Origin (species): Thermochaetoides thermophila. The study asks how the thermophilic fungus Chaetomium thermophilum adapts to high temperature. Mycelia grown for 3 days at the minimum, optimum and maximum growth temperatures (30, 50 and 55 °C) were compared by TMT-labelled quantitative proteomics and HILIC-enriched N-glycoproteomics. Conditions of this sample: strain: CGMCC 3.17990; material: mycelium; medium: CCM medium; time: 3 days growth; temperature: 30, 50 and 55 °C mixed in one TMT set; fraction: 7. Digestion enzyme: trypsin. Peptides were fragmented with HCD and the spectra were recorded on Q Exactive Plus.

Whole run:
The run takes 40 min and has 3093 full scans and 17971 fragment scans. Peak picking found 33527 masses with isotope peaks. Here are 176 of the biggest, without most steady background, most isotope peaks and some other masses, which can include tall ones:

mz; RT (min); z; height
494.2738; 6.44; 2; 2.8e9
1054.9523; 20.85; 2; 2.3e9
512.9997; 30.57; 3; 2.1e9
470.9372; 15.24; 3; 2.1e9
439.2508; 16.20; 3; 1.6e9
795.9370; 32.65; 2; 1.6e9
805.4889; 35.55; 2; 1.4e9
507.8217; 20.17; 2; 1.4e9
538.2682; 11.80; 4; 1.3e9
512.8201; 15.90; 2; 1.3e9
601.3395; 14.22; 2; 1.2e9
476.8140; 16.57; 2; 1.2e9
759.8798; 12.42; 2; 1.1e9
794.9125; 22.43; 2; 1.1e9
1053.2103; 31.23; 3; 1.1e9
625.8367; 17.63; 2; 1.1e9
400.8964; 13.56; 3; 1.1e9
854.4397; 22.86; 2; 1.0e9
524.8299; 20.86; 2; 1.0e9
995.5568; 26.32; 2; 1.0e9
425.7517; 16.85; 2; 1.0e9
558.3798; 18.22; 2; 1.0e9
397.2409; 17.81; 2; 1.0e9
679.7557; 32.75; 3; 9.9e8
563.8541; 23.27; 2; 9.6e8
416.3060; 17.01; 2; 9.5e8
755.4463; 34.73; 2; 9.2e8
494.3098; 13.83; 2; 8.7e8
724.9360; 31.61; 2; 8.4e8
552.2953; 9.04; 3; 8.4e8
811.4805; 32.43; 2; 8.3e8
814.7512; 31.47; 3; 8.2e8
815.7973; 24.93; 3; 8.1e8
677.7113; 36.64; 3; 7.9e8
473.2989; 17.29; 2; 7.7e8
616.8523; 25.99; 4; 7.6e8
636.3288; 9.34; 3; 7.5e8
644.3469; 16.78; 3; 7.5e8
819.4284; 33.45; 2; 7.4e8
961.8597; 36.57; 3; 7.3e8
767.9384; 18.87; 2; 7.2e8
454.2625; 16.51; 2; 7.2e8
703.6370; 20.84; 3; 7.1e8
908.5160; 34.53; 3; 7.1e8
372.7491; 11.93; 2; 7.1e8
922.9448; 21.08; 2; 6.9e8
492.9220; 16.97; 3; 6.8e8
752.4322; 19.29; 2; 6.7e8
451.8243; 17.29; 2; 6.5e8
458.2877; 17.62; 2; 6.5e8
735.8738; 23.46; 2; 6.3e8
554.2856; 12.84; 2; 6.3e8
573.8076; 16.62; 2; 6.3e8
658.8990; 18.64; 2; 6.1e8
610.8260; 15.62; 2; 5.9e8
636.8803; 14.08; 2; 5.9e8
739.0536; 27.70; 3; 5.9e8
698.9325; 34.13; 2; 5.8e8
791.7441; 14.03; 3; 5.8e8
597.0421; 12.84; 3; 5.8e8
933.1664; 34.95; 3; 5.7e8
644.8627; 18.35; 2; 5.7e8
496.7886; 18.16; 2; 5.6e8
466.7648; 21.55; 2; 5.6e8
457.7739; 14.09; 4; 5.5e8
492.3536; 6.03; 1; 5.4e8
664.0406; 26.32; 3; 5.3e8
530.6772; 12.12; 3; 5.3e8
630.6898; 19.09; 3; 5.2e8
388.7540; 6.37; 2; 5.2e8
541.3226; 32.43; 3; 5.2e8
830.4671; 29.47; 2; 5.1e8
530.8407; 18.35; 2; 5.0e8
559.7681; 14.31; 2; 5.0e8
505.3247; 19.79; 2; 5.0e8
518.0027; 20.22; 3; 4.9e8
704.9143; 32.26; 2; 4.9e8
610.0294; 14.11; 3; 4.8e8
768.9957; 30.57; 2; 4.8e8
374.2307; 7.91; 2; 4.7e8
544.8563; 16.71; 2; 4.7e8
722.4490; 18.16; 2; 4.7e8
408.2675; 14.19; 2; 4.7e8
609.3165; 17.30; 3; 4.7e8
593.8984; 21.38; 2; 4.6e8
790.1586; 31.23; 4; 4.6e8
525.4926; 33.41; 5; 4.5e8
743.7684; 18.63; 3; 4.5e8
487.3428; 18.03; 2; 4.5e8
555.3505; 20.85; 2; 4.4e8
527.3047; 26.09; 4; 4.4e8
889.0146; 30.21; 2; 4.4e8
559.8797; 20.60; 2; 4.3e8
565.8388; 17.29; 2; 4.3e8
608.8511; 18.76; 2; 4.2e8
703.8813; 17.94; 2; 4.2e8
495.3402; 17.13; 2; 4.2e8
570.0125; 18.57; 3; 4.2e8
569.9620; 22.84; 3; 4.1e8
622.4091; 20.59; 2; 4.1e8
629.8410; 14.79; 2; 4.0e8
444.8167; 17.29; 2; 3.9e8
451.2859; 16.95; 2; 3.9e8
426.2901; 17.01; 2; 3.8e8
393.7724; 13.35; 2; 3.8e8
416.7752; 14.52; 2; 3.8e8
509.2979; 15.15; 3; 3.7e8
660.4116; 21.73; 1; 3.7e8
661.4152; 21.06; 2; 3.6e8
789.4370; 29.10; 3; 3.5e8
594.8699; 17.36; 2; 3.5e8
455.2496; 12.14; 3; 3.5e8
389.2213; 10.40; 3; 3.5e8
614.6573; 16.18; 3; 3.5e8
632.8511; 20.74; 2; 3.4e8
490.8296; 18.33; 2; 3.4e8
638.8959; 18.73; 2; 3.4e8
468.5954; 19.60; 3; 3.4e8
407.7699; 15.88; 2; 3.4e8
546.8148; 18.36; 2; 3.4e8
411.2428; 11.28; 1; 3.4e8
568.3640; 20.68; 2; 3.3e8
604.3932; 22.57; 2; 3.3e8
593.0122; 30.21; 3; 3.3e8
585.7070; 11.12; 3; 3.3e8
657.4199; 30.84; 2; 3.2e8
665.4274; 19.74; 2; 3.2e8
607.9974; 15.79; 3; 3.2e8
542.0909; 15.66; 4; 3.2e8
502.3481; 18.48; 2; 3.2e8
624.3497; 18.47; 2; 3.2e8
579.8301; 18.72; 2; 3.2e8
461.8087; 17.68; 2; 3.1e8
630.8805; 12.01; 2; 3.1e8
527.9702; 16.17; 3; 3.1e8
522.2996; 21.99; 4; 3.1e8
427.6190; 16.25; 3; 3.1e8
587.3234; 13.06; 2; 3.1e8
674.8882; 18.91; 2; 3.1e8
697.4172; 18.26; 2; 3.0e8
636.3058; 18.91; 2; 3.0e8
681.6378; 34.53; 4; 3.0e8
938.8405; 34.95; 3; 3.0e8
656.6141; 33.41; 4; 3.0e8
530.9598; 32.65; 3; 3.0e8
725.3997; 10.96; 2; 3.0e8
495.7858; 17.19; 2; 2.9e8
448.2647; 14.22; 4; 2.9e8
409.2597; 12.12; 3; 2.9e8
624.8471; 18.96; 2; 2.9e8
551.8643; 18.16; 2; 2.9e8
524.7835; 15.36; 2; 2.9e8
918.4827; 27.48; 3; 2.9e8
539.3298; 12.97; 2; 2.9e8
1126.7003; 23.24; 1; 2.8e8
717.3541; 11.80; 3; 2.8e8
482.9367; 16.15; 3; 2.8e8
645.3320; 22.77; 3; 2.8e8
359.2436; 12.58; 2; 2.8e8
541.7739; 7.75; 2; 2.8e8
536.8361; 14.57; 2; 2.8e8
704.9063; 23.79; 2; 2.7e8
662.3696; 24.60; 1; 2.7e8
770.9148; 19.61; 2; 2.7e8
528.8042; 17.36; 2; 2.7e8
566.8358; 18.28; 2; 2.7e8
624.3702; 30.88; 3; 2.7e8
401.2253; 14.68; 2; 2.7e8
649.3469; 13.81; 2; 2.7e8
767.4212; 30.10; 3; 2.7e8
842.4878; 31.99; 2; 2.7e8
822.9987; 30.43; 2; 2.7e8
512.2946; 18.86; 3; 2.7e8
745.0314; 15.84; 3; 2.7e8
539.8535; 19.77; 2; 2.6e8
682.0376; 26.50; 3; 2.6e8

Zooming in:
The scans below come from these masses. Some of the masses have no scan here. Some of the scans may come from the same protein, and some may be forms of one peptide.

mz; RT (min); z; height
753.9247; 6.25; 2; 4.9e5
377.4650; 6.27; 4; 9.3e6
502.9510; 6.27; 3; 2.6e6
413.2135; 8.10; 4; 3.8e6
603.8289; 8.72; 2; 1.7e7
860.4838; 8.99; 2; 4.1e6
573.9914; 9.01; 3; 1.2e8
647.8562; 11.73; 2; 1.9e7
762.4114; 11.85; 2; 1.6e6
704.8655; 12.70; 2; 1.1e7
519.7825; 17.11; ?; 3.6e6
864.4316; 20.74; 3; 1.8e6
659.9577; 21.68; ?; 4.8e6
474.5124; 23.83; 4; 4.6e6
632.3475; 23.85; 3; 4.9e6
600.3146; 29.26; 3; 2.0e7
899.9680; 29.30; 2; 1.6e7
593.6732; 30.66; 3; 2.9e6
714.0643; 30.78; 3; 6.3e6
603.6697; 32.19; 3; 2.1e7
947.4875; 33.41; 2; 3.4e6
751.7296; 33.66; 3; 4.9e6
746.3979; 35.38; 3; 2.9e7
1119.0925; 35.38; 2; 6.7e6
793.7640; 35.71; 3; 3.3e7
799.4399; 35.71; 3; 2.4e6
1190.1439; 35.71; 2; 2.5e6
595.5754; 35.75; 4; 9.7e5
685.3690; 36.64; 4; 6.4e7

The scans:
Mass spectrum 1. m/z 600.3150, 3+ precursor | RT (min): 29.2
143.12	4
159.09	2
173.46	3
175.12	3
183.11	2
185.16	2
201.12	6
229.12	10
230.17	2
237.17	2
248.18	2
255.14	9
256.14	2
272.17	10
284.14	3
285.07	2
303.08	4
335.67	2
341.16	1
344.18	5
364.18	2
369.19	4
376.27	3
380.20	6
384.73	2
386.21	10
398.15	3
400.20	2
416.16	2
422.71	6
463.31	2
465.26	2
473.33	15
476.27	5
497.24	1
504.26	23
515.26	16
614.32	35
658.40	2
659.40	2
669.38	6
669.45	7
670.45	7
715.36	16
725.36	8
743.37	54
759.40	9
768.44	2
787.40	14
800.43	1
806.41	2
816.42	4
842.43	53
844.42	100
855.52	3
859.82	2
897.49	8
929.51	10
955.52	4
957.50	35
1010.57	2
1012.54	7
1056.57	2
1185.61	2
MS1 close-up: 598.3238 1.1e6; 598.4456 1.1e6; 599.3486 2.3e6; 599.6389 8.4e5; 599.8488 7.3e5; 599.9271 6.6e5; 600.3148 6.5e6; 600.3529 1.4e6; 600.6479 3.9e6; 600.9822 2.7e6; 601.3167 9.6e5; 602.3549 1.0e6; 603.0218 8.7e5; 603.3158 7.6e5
Fragment ions: Imm-W 159.09, y1 175.12, internal-VE-CO 201.12, internal-VE 229.12, intact tag 230.17, y2-NH3 255.14, internal-PW-CO 256.14, y2 272.17, internal-PW 284.14, internal-PWG 341.16, y3-NH3 369.19, y3 386.21, a2 476.27, y4-H2O 497.24, b2 504.26, y4 515.26, y5 614.32, y6-H2O 725.36, y6 743.37, a4 759.40, b4 787.40, a5 816.42, y7 842.43, b5 844.42, a6 929.51, y8 955.52, b6 957.50, y9 1012.54, b7 1056.57, b8 1185.61
Best hit: [+229.1629]-Q[-17.0265]YPWGIVEVENPR
Match confidence: 75%
Competing matches: none of these, 25%

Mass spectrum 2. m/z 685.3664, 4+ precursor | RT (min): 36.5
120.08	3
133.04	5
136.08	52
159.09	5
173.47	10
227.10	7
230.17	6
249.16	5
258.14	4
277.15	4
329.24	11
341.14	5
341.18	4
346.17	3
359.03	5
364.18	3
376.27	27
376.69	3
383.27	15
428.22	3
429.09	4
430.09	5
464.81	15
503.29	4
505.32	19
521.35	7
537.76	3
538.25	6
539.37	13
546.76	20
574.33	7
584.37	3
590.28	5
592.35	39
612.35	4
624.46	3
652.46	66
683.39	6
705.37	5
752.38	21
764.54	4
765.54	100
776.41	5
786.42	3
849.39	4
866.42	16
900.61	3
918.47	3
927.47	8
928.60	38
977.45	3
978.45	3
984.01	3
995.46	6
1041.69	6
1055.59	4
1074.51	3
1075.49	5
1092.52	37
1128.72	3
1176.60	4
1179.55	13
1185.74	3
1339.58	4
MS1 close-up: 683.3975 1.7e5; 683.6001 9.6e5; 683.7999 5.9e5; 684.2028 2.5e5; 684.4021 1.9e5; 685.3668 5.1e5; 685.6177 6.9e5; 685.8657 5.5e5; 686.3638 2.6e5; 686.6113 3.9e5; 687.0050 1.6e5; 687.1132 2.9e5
Fragment ions: Imm-C(cam) 133.04, Imm-Y 136.08, internal-PE 227.10, intact tag 230.17, internal-IY-CO 249.16, internal-LSG 258.14, internal-IY 277.15, b1 329.24, internal-PEN 341.14, internal-YLS-H2O 346.17, internal-YLS 364.18, y1 376.27, y4++ 376.69, y2 505.32, y7-H2O++ 537.76, y7-NH3++ 538.25, b3 539.37, y7++ 546.76, y8++ 590.28, y3 592.35, a4 624.46, b4 652.46, y4 752.38, b5 765.54, y5 866.42, a6 900.61, b6 928.60, y6-H2O 977.45, y6 995.46, b7 1041.69, y7-H2O 1074.51, y7-NH3 1075.49, y7 1092.52, b8 1128.72, y8 1179.55, b9 1185.74, y9 1339.58
Best hit: [+229.1629]-VPLLIYLSGLTC[+57.0215]SPENC[+57.0215]SEK[+229.1629]
Match confidence: 99%

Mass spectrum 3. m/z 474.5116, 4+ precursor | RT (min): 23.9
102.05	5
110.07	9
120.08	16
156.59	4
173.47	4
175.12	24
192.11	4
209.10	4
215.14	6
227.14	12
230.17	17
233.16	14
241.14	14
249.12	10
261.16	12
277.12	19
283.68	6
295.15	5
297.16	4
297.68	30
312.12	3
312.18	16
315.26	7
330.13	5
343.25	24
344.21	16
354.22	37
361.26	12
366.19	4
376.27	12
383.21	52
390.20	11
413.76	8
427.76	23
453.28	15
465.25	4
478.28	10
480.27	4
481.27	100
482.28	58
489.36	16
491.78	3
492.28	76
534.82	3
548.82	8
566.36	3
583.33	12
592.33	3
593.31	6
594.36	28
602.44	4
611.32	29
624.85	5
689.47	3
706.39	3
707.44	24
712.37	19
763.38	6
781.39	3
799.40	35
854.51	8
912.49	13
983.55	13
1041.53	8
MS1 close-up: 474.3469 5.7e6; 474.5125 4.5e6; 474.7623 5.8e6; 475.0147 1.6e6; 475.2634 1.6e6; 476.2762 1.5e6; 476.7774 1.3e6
Fragment ions: Imm-E 102.05, Imm-H 110.07, Imm-F 120.08, y2++ 156.59, y1 175.12, y3++ 192.11, internal-AH 209.10, intact tag 230.17, internal-LF-CO 233.16, b2++ 241.14, internal-FE-CO 249.12, internal-LF 261.16, internal-FE 277.12, y2-NH3 295.15, y5-H2O++ 297.16, b3++ 297.68, y2 312.18, b1 344.21, b4++ 354.22, y3-NH3 366.19, y3 383.21, internal-LFE 390.20, b5++ 427.76, a2 453.28, y4-NH3 465.25, b2 481.27, y4 482.28, b6++ 492.28, b7++ 548.82, a3 566.36, b8-H2O++ 583.33, b8++ 592.33, y5-H2O 593.31, b3 594.36, y5 611.32, b4 707.44, y6 712.37, y7-H2O 781.39, y7 799.40, b5 854.51, y8 912.49, b6 983.55, y9 1041.53
Best hit: [+229.1629]-NHILFEISTEVAHR
Match confidence: 99%

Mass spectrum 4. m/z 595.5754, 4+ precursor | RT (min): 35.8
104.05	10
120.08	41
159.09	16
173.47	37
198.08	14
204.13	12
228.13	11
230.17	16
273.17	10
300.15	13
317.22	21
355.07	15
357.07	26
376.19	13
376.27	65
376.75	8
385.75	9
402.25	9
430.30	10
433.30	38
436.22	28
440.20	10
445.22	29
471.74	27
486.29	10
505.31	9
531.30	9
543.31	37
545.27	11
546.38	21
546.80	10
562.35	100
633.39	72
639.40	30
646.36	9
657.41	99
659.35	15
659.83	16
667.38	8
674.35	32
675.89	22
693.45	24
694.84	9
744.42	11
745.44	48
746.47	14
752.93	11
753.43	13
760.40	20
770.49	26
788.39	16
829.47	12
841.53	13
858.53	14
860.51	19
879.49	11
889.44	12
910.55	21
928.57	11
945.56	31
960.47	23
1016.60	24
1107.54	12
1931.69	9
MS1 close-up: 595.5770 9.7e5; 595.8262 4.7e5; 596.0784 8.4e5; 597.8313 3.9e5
Fragment ions: Imm-M 104.05, Imm-F 120.08, Imm-W 159.09, intact tag 230.17, y2-NH3++ 273.17, internal-LDA 300.15, internal-FLD 376.19, y1 376.27, b3 486.29, b4 543.31, y2 562.35, y3 633.39, a5 646.36, b5 674.35, y4 746.47, b6 788.39, y5 860.51, b7 889.44, b8 960.47, b9 1107.54
Best hit: [+229.1629]-AGQGMNTAFLDALNLAWK[+229.1629]
Match confidence: 99%

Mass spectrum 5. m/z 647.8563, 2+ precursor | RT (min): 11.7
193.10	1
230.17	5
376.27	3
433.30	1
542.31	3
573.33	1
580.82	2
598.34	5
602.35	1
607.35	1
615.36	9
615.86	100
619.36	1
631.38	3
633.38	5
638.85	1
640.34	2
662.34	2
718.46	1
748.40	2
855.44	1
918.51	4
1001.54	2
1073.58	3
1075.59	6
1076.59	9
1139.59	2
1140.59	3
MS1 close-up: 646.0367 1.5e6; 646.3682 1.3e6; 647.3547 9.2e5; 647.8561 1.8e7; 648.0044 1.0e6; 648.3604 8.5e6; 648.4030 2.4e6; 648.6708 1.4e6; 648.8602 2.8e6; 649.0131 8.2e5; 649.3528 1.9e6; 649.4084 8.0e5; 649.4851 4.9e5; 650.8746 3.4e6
Fragment ions: intact tag 230.17, y1 376.27, b4-CH4SO 598.34, precursor-CH4SO++ 615.86, y3 633.38, precursor-H2O++ 638.85, b4 662.34, y4 748.40, b6-CH4SO 855.44, y6 918.51
Best hit: [+229.1629]-M[+15.9949]GLDQEK[+229.1629]
Match confidence: 90%

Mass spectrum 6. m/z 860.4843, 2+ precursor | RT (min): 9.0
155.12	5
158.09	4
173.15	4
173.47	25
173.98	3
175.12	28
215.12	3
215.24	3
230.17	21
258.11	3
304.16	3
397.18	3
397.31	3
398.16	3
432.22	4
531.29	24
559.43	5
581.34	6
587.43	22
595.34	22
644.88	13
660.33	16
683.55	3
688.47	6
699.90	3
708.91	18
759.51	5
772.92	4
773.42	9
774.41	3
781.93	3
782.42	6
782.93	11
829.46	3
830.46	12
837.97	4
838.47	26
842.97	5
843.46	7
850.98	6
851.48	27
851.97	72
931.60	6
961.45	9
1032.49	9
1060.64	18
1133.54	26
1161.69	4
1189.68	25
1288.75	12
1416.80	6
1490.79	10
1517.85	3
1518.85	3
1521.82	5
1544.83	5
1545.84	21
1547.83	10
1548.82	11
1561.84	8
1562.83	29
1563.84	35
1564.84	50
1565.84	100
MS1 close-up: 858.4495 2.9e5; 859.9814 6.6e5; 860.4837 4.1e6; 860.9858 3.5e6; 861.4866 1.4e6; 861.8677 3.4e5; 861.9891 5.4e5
Fragment ions: y1-NH3 158.09, y1 175.12, intact tag 230.17, internal-QE 258.11, y2 304.16, y3 432.22, y4 531.29, a1 559.43, b1 587.43, b7++ 595.34, b8++ 644.88, y5 660.33, b2 688.47, b9-H2O++ 699.90, b9++ 708.91, b3 759.51, b10++ 773.42, precursor-H2O++ 851.48, precursor-NH3++ 851.97, b5 931.60, y8 961.45, y9 1032.49, b6 1060.64, y10 1133.54, a7 1161.69, b7 1189.68, b8 1288.75, b9 1416.80, a10 1517.85, a10 iso1 1518.85, b10 1545.84
Best hit: [+229.1629]-K[+229.1629]TATAEEVQER
Match confidence: 99%

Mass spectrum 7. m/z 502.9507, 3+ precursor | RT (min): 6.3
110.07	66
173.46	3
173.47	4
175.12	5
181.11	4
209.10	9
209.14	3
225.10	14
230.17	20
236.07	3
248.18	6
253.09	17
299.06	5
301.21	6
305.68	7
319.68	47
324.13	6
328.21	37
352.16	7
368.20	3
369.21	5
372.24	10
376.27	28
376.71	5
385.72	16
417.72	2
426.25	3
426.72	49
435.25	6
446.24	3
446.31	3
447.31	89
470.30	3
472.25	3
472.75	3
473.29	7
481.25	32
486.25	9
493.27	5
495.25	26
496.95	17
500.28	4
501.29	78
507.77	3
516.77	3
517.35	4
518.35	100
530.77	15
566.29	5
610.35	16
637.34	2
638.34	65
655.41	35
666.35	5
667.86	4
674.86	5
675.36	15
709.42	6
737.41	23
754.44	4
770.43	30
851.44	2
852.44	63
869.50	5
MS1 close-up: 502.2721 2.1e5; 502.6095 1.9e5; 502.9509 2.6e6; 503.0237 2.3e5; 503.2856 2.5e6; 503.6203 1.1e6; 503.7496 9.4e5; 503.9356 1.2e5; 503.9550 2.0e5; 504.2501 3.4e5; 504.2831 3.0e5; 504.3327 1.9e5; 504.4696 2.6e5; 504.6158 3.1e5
Fragment ions: Imm-H 110.07, internal-HA-CO 181.11, internal-HA 209.10, internal-DH-CO 225.10, intact tag 230.17, internal-DH 253.09, b1 301.21, b4++ 319.68, internal-DHA 324.13, y4++ 328.21, internal-HVD 352.16, b5++ 369.21, b2 372.24, y1 376.27, y5-H2O++ 376.71, y5++ 385.72, b6-H2O++ 417.72, y6-H2O++ 426.25, b6++ 426.72, y6++ 435.25, y2 447.31, a3 473.29, b7-H2O++ 486.25, b7++ 495.25, precursor-H2O+++ 496.95, b3 501.29, y3 518.35, b8++ 530.77, b9++ 566.29, a4 610.35, b4 638.34, y4 655.41, a5 709.42, b5 737.41, y5 770.43, b6 852.44, y6 869.50
Best hit: [+229.1629]-AAEHVDHAAK[+229.1629]
Match confidence: 99%

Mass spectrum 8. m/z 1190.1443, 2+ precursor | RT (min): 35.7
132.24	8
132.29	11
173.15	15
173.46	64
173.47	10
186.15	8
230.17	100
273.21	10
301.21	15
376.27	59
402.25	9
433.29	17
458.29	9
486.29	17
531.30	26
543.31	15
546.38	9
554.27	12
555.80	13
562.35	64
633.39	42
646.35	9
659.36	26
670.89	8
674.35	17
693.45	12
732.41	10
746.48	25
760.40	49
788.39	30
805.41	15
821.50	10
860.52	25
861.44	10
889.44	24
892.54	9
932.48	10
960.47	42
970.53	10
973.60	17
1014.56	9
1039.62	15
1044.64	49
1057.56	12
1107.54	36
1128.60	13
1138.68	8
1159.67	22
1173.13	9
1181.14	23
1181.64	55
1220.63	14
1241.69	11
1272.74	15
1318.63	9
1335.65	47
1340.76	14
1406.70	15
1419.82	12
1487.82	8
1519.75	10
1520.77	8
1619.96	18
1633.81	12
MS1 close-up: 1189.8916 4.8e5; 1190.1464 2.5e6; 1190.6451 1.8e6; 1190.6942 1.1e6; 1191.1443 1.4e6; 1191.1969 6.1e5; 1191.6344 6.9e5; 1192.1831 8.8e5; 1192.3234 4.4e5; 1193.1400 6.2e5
The same neutral mass as scan 4, at another charge and at about the same time. Recurring here: scan 4's b7, b8, b9, y1, y2, y3, y4 and y5.
Fragment ions: intact tag 230.17, a1 273.21, b1 301.21, y1 376.27, a3 458.29, b3 486.29, b4 543.31, y2 562.35, y3 633.39, a5 646.35, b5 674.35, y4 746.48, b6 788.39, y5 860.52, a7 861.44, b7 889.44, a8 932.48, b8 960.47, y6 973.60, y7 1044.64, b9 1107.54, y8 1159.67, precursor-H2O++ 1181.14, precursor-NH3++ 1181.64, b10 1220.63, y9 1272.74, b11-NH3 1318.63, b11 1335.65, b12 1406.70, y10 1419.82, b14 1633.81
Best hit: [+229.1629]-AGQGMNTAFLDALNLAWK[+229.1629]
Match confidence: 99%

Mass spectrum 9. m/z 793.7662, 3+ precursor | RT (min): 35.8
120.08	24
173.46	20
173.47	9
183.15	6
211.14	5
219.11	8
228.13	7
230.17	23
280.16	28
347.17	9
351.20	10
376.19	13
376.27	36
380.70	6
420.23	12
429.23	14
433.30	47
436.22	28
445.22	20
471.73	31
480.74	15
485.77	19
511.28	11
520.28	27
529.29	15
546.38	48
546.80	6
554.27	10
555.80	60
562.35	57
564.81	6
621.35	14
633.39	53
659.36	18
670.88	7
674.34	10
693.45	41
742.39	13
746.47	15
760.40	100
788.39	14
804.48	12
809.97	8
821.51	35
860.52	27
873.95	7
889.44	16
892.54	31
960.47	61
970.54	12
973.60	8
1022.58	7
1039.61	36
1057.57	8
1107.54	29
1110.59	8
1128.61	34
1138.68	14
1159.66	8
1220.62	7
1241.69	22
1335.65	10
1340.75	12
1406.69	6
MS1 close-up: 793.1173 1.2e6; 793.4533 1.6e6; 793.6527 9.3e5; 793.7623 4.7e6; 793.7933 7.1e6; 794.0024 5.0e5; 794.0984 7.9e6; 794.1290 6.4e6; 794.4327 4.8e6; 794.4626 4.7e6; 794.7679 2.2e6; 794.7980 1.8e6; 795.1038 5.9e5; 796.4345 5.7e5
Same neutral mass as scan 8, in a different charge state and at about the same time. The peaks in common include that scan's b12, y1, y2, y3, y4, y5, y6 and y8.
Fragment ions: Imm-F 120.08, intact tag 230.17, internal-FLD 376.19, y1 376.27, y2 562.35, y3 633.39, b5 674.34, y4 746.47, b6 788.39, y5 860.52, b7 889.44, b8 960.47, y6 973.60, b9 1107.54, y8 1159.66, b10 1220.62, b11 1335.65, b12 1406.69
Best hit: [+229.1629]-AGQGMNTAFLDALNLAWK[+229.1629]
Match confidence: 99%

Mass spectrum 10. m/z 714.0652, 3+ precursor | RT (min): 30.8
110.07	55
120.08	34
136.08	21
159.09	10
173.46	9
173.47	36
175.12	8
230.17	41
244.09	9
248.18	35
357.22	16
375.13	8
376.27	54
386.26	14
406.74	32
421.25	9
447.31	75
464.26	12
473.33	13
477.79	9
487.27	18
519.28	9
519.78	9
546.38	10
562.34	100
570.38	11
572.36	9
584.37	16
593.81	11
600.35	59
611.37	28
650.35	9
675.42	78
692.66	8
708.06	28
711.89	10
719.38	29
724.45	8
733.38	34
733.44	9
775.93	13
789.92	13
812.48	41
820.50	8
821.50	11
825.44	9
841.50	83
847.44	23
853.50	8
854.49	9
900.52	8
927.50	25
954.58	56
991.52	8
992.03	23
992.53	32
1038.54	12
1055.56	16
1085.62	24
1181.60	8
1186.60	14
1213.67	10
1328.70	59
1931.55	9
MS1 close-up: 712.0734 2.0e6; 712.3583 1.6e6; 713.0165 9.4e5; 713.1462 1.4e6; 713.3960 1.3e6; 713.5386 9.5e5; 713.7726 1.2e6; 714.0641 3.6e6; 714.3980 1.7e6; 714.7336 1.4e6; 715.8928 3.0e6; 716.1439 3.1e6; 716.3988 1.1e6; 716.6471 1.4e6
Fragment ions: Imm-H 110.07, intact tag 230.17, internal-QD 244.09, internal-MQD 375.13, y1 376.27, y5++ 406.74, y2 447.31, y6++ 464.26, b2 487.27, y7-H2O++ 519.28, y7-NH3++ 519.78, y3 562.34, a3 572.36, y8++ 593.81, b3 600.35, y9++ 650.35, y4 675.42, precursor-H2O+++ 708.06, b10++ 733.38, b11++ 789.92, y5 812.48, b5 841.50, b12++ 847.44, y6 927.50, b6 954.58, y7-NH3 1038.54, y7 1055.56, b7 1085.62, y8 1186.60, b8 1213.67, b9 1328.70
Best hit: [+229.1629]-EQLIQLMQDHLDAK[+229.1629]
Match confidence: 99%

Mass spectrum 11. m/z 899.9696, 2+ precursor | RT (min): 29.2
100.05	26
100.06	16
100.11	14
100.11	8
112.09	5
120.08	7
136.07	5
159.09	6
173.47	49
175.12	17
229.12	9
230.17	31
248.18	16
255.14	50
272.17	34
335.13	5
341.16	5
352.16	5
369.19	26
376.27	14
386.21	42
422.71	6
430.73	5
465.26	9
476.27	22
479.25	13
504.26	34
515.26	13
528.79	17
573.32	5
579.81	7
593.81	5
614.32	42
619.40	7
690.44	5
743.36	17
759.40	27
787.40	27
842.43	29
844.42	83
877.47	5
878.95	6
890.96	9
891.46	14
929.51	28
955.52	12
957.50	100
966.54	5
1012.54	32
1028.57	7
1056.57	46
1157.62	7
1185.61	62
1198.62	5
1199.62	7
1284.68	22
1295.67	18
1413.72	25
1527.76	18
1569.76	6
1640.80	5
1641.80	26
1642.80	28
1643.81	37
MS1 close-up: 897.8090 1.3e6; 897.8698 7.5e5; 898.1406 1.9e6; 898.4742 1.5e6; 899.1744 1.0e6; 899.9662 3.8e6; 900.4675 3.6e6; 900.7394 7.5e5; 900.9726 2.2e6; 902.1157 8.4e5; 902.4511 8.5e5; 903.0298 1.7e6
Fragment ions: Imm-R-NH3 112.09, Imm-Y 136.07, Imm-W 159.09, y1 175.12, internal-VE 229.12, intact tag 230.17, y2-NH3 255.14, y2 272.17, internal-PWG 341.16, y3-NH3 369.19, y3 386.21, a2 476.27, b2 504.26, y4 515.26, a3 573.32, y5 614.32, y6 743.36, a4 759.40, b4 787.40, y7 842.43, b5 844.42, precursor-H2O++ 890.96, precursor-NH3++ 891.46, a6 929.51, y8 955.52, b6 957.50, y9 1012.54, a7 1028.57, b7 1056.57, a8 1157.62, b8 1185.61, y10 1198.62, y10 iso1 1199.62, b9 1284.68, y11 1295.67, b10 1413.72, b11 1527.76
Best hit: [+229.1629]-Q[-17.0265]YPWGIVEVENPR
Match confidence: 75%
Competing matches: none of these, 25%

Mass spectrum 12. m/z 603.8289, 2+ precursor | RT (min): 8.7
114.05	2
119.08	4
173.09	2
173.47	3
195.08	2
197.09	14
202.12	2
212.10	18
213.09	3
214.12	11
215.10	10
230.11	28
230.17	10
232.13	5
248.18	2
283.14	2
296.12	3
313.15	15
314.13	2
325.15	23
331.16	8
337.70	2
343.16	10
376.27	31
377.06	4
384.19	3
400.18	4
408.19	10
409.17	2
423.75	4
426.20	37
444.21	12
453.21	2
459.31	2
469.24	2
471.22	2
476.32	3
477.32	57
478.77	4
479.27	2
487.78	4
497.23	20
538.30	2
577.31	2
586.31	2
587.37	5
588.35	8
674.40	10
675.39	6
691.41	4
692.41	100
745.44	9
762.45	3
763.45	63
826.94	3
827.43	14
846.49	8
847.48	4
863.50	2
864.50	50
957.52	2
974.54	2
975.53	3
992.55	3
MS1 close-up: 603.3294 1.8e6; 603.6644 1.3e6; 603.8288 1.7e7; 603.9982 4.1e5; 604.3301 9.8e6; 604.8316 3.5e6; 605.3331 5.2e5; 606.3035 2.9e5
Fragment ions: b1 114.05, internal-TA 173.09, b2-H2O 197.09, internal-TQ-CO 202.12, internal-TQ-H2O 212.10, b2 215.10, internal-TQ 230.11, intact tag 230.17, internal-TQT-H2O 313.15, b3-H2O 325.15, internal-TQT 331.16, y4-H2O++ 337.70, b3 343.16, y1 376.27, y6-H2O++ 423.75, b4-H2O 426.20, b4 444.21, y2-H2O 459.31, y2 477.32, y7-H2O++ 487.78, b5-H2O 497.23, y8-H2O++ 538.30, y3-H2O 587.37, y3-NH3 588.35, y4-H2O 674.40, y4-NH3 675.39, y4 692.41, y5-H2O 745.44, y5 763.45, y6-H2O 846.49, y6 864.50, y7-H2O 974.54, y7-NH3 975.53, y7 992.55
Best hit: [+42.0106]-ATQTASQTK[+229.1629]
Match confidence: 99%

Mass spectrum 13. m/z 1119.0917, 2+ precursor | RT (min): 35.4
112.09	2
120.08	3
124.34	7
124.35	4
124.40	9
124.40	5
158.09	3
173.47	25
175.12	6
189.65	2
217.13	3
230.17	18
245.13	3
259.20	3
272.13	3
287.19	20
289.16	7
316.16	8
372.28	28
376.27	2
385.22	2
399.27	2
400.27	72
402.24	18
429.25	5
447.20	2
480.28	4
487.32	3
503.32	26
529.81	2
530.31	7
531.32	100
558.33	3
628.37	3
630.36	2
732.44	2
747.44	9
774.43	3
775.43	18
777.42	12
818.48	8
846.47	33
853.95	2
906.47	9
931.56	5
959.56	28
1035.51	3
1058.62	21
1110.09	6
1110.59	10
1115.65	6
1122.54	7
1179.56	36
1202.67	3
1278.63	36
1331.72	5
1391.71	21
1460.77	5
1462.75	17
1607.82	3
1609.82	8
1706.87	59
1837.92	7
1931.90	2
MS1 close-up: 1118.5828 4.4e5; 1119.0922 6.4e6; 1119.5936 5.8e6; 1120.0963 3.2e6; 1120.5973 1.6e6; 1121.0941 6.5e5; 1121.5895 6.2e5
Fragment ions: Imm-R-NH3 112.09, Imm-F 120.08, y1-NH3 158.09, y1 175.12, internal-PF-CO 217.13, intact tag 230.17, internal-PF 245.13, a1 259.20, y3-NH3 272.13, b1 287.19, y3 289.16, internal-PFA 316.16, a2 372.28, y4-NH3 385.22, b2 400.27, y4 402.24, internal-PFAI 429.25, internal-MPFA 447.20, a3 503.32, b3 531.32, b4 628.37, y6 630.36, a5 747.44, b5 775.43, y7 777.42, a6 818.48, b6 846.47, y16++ 853.95, y8 906.47, a7 931.56, b7 959.56, y9 1035.51, b8 1058.62, precursor-H2O++ 1110.09, precursor-NH3++ 1110.59, b9 1115.65, y10 1122.54, y11 1179.56, b10 1202.67, y12 1278.63, b11 1331.72, y13 1391.71, b12 1460.77, y14 1462.75, b13 1607.82, y15 1609.82, y17 1837.92
Best hit: [+229.1629]-GLMPFAIVGSEEFVEIGGR
Match confidence: 99%

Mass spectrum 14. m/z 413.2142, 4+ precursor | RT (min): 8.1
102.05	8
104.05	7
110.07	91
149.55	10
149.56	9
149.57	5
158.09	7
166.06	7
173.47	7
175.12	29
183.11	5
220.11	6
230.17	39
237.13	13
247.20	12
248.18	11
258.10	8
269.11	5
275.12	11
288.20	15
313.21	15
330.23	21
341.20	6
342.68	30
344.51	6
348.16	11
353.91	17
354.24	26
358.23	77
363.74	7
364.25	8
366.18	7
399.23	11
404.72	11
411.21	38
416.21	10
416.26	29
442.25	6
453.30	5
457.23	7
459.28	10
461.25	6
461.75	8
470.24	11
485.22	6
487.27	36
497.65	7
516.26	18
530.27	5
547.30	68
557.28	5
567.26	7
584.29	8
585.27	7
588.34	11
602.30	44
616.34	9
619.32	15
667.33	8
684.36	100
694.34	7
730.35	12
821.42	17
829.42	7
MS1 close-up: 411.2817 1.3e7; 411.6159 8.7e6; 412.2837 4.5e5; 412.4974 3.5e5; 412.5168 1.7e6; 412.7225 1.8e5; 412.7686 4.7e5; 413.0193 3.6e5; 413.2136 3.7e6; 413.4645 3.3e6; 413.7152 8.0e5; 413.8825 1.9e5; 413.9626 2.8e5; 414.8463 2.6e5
Fragment ions: Imm-E 102.05, Imm-M 104.05, Imm-H 110.07, y1-NH3 158.09, y1 175.12, intact tag 230.17, internal-VH 237.13, internal-HM 269.11, internal-HH 275.12, y2 288.20, a1 330.23, y5++ 342.68, b1 358.23, y3-NH3 399.23, y6++ 411.21, y3 416.26, a2 459.28, b2-NH3 470.24, b2 487.27, y8-NH3++ 516.26, y4-NH3 530.27, y4 547.30, b3-H2O 584.29, b3-NH3 585.27, b3 602.30, y5-NH3 667.33, y5 684.36, b4 730.35, y6 821.42, b5 829.42
Best hit: [+229.1629]-QEDQVHHMQIR
Match confidence: 99%

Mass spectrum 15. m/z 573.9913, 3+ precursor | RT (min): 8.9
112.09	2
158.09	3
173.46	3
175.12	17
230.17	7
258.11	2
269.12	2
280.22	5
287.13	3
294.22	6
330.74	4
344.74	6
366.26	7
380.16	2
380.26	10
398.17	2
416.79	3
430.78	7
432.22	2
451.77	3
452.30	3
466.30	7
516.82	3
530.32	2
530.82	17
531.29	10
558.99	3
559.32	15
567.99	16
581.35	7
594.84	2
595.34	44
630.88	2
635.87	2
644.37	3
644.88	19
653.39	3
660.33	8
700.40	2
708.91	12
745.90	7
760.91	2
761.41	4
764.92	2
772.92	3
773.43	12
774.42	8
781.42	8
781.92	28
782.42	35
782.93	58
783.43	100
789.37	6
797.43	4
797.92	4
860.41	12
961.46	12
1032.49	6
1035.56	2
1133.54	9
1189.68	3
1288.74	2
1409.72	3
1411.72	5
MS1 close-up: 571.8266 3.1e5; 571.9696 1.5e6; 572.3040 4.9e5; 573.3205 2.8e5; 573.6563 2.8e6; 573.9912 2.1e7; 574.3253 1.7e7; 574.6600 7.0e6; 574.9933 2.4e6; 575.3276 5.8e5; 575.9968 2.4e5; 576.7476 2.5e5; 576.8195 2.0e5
The same neutral mass as scan 6, at another charge and at about the same time. Shared peaks include that scan's b10++, y1, y3, y4, y5, y8, y9 and y10.
Fragment ions: Imm-R-NH3 112.09, y1-NH3 158.09, y1 175.12, intact tag 230.17, internal-QE 258.11, y2-NH3 287.13, b1++ 294.22, b2++ 344.74, b3++ 380.26, b4++ 430.78, y3 432.22, b5++ 466.30, b6++ 530.82, y4 531.29, precursor-H2O+++ 567.99, b7++ 595.34, b8-H2O++ 635.87, b8++ 644.88, y5 660.33, b9++ 708.91, b10-NH3++ 764.92, b10++ 773.43, y6 789.37, y7 860.41, y8 961.46, y9 1032.49, y10 1133.54, b7 1189.68, b8 1288.74
Best hit: [+229.1629]-K[+229.1629]TATAEEVQER
Match confidence: 99%

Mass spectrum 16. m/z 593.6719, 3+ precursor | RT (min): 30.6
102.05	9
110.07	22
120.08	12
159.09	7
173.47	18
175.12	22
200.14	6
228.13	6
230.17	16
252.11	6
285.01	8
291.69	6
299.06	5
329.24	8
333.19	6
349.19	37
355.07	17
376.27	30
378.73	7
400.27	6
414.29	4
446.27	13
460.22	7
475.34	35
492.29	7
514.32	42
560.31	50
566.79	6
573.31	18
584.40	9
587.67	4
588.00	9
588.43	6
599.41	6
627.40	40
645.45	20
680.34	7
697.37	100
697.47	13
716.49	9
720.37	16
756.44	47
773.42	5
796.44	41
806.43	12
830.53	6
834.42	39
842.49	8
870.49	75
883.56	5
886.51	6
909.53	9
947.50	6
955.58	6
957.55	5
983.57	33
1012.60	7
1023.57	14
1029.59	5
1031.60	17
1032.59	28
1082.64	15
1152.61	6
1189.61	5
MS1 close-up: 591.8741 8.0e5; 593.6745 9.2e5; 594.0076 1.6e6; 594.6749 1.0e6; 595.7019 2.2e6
Fragment ions: Imm-E 102.05, Imm-H 110.07, y1 175.12, internal-NL-CO 200.14, internal-NL 228.13, intact tag 230.17, internal-HN 252.11, b1 329.24, y3 333.19, y6++ 349.19, b2 400.27, y4 446.27, b3 514.32, y5 560.31, precursor-H2O+++ 587.67, precursor-NH3+++ 588.00, a4 599.41, b4 627.40, y6-NH3 680.34, y6 697.37, b5 756.44, y7 796.44, a6 842.49, b6 870.49, y8 909.53, a7 955.58, b7 983.57, y9 1023.57, b8 1082.64, y10 1152.61
Best hit: [+229.1629]-VANLENLVHNLSAR
Match confidence: 99%
Probable second peptide in the scan: [+229.1629]-DDLFNINAGIVK[+229.1629], charge 3, m/z 593.01; its peaks: y1 376.27, b2 460.22, y2 475.34, b3 573.31, y3 588.43, y4 645.45, y5 716.49, b4 720.37, y6 830.53, b5 834.42, b6 947.50, b9 1189.61

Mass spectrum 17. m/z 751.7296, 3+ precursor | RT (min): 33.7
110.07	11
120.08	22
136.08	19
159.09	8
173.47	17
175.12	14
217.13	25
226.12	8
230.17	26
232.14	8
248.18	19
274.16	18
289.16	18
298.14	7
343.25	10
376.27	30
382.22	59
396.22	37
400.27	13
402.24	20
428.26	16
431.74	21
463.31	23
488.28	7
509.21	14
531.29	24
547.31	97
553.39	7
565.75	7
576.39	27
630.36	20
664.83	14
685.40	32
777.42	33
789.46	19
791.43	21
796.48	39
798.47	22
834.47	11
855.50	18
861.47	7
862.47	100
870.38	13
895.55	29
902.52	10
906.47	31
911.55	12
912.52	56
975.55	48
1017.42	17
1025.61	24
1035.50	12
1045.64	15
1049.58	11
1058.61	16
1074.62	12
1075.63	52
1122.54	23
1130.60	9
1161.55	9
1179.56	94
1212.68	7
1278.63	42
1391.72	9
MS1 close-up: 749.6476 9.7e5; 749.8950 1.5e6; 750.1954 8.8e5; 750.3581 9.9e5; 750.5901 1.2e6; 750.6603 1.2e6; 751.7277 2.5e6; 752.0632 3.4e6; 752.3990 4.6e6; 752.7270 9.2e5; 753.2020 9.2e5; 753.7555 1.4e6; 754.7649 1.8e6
Compared with scan 13, this peptide measures about 16.00 Da heavier. Shared peaks include that scan's y6, y7, y8, y9, y10, y11, y12 and y13. Shifted by that mass: scan 13's b3 to 547.31, b5 to 791.43, b6 to 862.47, b7 to 975.55, b8 to 1074.62.
Fragment ions: Imm-F 120.08, y1 175.12, intact tag 230.17, y2 232.14, y3 289.16, b2 400.27, y4 402.24, y5 531.29, b3 547.31, y6 630.36, y7 777.42, b5 791.43, b6-CH4SO 798.47, a6 834.47, b6 862.47, y8 906.47, b7-CH4SO 911.55, b7 975.55, y9 1035.50, b8 1074.62, y10 1122.54, y11-H2O 1161.55, y11 1179.56, y12 1278.63, y13 1391.72
Best hit: [+229.1629]-GLM[+15.9949]PFAIVGSEEFVEIGGR
Match confidence: 98%

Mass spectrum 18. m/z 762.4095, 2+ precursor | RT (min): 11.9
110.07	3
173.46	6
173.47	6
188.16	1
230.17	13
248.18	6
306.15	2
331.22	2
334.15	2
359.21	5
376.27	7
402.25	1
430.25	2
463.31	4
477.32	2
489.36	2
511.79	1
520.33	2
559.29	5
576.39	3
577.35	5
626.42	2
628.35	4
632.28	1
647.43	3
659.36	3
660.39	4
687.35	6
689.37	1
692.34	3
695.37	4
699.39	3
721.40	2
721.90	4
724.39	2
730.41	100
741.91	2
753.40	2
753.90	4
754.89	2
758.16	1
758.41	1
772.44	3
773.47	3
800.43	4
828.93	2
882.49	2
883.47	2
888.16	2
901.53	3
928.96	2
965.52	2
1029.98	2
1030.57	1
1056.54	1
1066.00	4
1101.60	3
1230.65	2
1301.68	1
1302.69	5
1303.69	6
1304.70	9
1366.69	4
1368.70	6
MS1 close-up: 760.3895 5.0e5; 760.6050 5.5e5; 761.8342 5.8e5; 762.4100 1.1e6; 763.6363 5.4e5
Fragment ions: intact tag 230.17, a1 331.22, b1 359.21, y1 376.27, a2 402.25, b2 430.25, y2 463.31, y3 520.33, b3 559.29, y4 577.35, a4 659.36, b4 687.35, y5 724.39, precursor-CH4SO++ 730.41, precursor-H2O++ 753.40, a5 772.44, y6-CH4SO 773.47, b5 800.43, b6-CH4SO 883.47, y7-CH4SO 901.53, y7 965.52, y8-CH4SO 1030.57, y9-CH4SO 1101.60
Best hit: [+229.1629]-EAEQLM[+15.9949]GGSK[+229.1629]
Match confidence: 99%

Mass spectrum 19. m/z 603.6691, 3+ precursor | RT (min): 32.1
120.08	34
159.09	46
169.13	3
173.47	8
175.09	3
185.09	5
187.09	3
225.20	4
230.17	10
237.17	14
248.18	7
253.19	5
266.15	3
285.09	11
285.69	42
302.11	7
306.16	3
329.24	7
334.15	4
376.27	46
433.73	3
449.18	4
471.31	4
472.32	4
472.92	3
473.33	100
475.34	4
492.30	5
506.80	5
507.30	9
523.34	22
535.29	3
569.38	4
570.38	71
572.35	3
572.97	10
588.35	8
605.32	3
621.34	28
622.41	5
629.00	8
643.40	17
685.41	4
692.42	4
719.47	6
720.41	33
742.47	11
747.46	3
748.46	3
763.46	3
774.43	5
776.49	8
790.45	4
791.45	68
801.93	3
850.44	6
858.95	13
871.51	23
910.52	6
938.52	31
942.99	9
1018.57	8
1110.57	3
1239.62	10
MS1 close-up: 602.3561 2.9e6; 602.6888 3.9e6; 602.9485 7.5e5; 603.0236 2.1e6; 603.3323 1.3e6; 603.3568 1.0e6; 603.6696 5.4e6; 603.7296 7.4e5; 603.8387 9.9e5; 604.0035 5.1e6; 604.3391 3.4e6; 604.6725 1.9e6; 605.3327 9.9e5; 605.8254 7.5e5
Fragment ions: Imm-F 120.08, Imm-W 159.09, intact tag 230.17, y2++ 237.17, y3++ 285.69, internal-WD 302.11, internal-FW-CO 306.16, b1 329.24, internal-FW 334.15, y1 376.27, internal-FWD 449.18, y2 473.33, b2 492.30, y3 570.38, b3 621.34, y4 685.41, a4 692.42, b4 720.41, a5 763.46, b5 791.45, a6 910.52, b6 938.52, b8 1239.62
Best hit: [+229.1629]-VYEVAFWDPPK[+229.1629]
Match confidence: 99%

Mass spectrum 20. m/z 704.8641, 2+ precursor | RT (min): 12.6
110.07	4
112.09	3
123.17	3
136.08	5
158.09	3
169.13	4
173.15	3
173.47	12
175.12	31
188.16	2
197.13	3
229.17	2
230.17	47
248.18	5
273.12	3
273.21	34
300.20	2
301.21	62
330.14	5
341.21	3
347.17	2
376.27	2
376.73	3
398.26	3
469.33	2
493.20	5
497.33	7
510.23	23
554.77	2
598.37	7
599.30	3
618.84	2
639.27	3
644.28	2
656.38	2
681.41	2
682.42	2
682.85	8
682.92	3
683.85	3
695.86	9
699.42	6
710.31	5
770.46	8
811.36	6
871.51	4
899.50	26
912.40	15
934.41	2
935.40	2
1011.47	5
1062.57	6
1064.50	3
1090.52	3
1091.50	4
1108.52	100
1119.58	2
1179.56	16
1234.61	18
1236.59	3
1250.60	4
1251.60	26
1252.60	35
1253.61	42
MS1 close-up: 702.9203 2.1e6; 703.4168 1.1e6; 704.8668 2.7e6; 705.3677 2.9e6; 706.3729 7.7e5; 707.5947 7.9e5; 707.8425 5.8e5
Fragment ions: Imm-R-NH3 112.09, Imm-Y 136.08, y1-NH3 158.09, internal-PV-CO 169.13, y1 175.12, internal-PV 197.13, intact tag 230.17, y2-NH3 273.12, a1 273.21, b1 301.21, y3-NH3 330.14, y3 347.17, b2 398.26, a3 469.33, y4-NH3 493.20, b3 497.33, y4 510.23, y10++ 554.77, b4 598.37, internal-PVTTAE 599.30, y5 639.27, b5-H2O 681.41, precursor-H2O++ 695.86, b5 699.42, y6 710.31, b6 770.46, y7 811.36, a7 871.51, b7 899.50, y8 912.40, y9 1011.47, b8 1062.57, y10-H2O 1090.52, y10-NH3 1091.50, y10 1108.52, b9 1119.58, b10 1234.61
Best hit: [+229.1629]-APVTTAEYGDR
Match confidence: 99%

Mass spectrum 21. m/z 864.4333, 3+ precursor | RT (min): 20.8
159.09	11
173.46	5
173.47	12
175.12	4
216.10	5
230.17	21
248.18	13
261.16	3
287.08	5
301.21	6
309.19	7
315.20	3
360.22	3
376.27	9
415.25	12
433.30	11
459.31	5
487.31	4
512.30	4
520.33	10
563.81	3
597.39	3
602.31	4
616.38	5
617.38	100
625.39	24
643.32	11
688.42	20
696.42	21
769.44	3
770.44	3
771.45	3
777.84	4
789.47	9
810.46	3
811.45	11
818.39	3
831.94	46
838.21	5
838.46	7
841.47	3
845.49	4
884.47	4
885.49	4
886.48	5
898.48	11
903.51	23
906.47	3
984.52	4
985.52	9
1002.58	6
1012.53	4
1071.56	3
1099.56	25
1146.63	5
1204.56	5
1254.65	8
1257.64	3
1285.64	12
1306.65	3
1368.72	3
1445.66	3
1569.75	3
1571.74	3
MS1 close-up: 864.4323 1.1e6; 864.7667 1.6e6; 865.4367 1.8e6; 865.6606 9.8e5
Fragment ions: Imm-W 159.09, internal-NT 216.10, intact tag 230.17, b1 301.21, y4++ 309.19, y1 376.27, b2 415.25, y2 433.30, b3 512.30, y3 520.33, a4 597.39, y4 617.38, b4 625.39, y5 688.42, b5 696.42, y6-H2O 771.45, y6 789.47, b6 811.45, y7-H2O 885.49, y7-NH3 886.48, b7 898.48, y7 903.51, b8 985.52, y8 1002.58, a9 1071.56, b9 1099.56, y10 1146.63, a10 1257.64, b10 1285.64, b11 1445.66
Best hit: [+229.1629]-ANPIAN[+0.9840]SSNWC[+57.0215]GSVNTAPSGK[+229.1629]
Match confidence: 98%

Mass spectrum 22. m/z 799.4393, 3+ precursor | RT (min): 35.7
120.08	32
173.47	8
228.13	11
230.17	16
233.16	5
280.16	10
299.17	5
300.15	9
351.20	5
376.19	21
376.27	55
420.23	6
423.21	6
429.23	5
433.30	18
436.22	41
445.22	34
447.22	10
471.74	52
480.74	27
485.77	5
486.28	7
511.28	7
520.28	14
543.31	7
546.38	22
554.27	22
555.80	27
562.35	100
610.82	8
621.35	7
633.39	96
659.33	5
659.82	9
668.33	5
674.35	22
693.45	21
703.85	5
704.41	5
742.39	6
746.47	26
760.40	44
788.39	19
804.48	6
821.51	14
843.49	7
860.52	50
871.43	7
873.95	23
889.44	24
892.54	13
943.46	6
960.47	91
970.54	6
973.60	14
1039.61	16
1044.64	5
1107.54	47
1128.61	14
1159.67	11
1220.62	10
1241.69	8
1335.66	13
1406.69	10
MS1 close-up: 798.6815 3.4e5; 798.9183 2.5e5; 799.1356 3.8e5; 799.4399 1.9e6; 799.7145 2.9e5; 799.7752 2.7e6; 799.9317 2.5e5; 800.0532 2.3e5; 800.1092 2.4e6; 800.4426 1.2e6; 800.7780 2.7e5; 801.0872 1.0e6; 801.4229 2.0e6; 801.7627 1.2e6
Fragment ions: Imm-F 120.08, intact tag 230.17, internal-ALN 299.17, internal-LDA 300.15, internal-FLD 376.19, y1 376.27, internal-AFLD 447.22, b3 486.28, b4 543.31, b5 674.35, b6 788.39, b7-H2O 871.43, b7 889.44, b8 960.47, b9 1107.54, b10 1220.62, b11 1335.66, b12 1406.69
Best hit: [+229.1629]-AGQGMNTAFLDALNLAW[+15.9949]K[+229.1629] selected as M+1
Match confidence: 90%

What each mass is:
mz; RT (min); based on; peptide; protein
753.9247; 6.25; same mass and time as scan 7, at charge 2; [+229.1629]-AAEHVDHAAK[+229.1629]; S-formylglutathione hydrolase (G0SHI2)
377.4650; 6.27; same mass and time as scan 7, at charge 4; [+229.1629]-AAEHVDHAAK[+229.1629]; S-formylglutathione hydrolase (G0SHI2)
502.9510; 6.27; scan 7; [+229.1629]-AAEHVDHAAK[+229.1629]; S-formylglutathione hydrolase (G0SHI2)
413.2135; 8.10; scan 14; [+229.1629]-QEDQVHHMQIR; Putative flocculation suppression protein (G0RY47)
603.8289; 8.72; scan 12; [+42.0106]-ATQTASQTK[+229.1629]; Phenol 2-monooxygenase-like protein (G0S261)
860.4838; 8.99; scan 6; [+229.1629]-K[+229.1629]TATAEEVQER; Phenol 2-monooxygenase-like protein (G0S261)
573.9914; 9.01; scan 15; [+229.1629]-K[+229.1629]TATAEEVQER; Phenol 2-monooxygenase-like protein (G0S261)
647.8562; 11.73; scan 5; [+229.1629]-M[+15.9949]GLDQEK[+229.1629]; Phenol 2-monooxygenase-like protein (G0S261)
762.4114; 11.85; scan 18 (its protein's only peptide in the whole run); [+229.1629]-EAEQLM[+15.9949]GGSK[+229.1629]; Small ribosomal subunit protein uS4m (G0S573) (rests on one peptide)
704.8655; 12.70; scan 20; [+229.1629]-APVTTAEYGDR; Glycogen [starch] synthase (G0S7Q3)
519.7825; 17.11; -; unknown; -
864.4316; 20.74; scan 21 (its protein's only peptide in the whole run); [+229.1629]-ANPIAN[+0.9840]SSNWC[+57.0215]GSVNTAPSGK[+229.1629]; Uncharacterized protein (G0S9R2) (rests on one peptide)
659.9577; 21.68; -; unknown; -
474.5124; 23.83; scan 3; [+229.1629]-NHILFEISTEVAHR; Glycogen [starch] synthase (G0S7Q3)
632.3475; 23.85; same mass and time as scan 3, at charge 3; [+229.1629]-NHILFEISTEVAHR; Glycogen [starch] synthase (G0S7Q3)
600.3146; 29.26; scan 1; [+229.1629]-Q[-17.0265]YPWGIVEVENPR (uncertain); Septin-type G domain-containing protein (G0S0R8), if the peptide is right
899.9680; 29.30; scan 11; [+229.1629]-Q[-17.0265]YPWGIVEVENPR (uncertain); Septin-type G domain-containing protein (G0S0R8), if the peptide is right
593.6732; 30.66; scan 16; [+229.1629]-VANLENLVHNLSAR; Putative flocculation suppression protein (G0RY47)
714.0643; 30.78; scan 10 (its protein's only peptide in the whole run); [+229.1629]-EQLIQLMQDHLDAK[+229.1629]; Mediator of RNA polymerase II transcription subunit 7 (G0SEM4) (rests on one peptide)
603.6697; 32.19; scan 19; [+229.1629]-VYEVAFWDPPK[+229.1629]; Phenol 2-monooxygenase-like protein (G0S261)
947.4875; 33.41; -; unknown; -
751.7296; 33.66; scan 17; [+229.1629]-GLM[+15.9949]PFAIVGSEEFVEIGGR; Septin-type G domain-containing protein (G0S0R8)
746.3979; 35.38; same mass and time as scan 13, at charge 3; [+229.1629]-GLMPFAIVGSEEFVEIGGR; Septin-type G domain-containing protein (G0S0R8)
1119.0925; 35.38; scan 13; [+229.1629]-GLMPFAIVGSEEFVEIGGR; Septin-type G domain-containing protein (G0S0R8)
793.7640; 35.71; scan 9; [+229.1629]-AGQGMNTAFLDALNLAWK[+229.1629]; Phenol 2-monooxygenase-like protein (G0S261)
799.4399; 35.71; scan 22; [+229.1629]-AGQGMNTAFLDALNLAW[+15.9949]K[+229.1629] selected as M+1; Phenol 2-monooxygenase-like protein (G0S261)
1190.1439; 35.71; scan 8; [+229.1629]-AGQGMNTAFLDALNLAWK[+229.1629]; Phenol 2-monooxygenase-like protein (G0S261)
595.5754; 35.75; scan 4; [+229.1629]-AGQGMNTAFLDALNLAWK[+229.1629]; Phenol 2-monooxygenase-like protein (G0S261)
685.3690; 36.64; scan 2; [+229.1629]-VPLLIYLSGLTC[+57.0215]SPENC[+57.0215]SEK[+229.1629]; S-formylglutathione hydrolase (G0SHI2)

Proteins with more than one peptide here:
- Scans 2 and 7: 2 peptides of S-formylglutathione hydrolase (CTHT_0070110, G0SHI2, Chaetomium thermophilum). These scans cover residues 50-69 and 283-292 of its 297 residues.
- Scans 3 and 20: 2 peptides of Glycogen [starch] synthase (CTHT_0028430, G0S7Q3, Chaetomium thermophilum). These scans cover residues 15-28 and 40-50 of its 705 residues.
- Scans 4, 5, 6, 8, 9, 12, 15, 19 and 22: 5 peptides of Phenol 2-monooxygenase-like protein (CTHT_0016100, G0S261, Chaetomium thermophilum). These scans cover residues 2-10, 86-96, 268-278, 329-346 and 598-604 of its 651 residues.
- Scans 14 and 16: 2 peptides of Putative flocculation suppression protein (CTHT_0005400, G0RY47, Chaetomium thermophilum). These scans cover residues 228-241 and 245-255 of its 614 residues.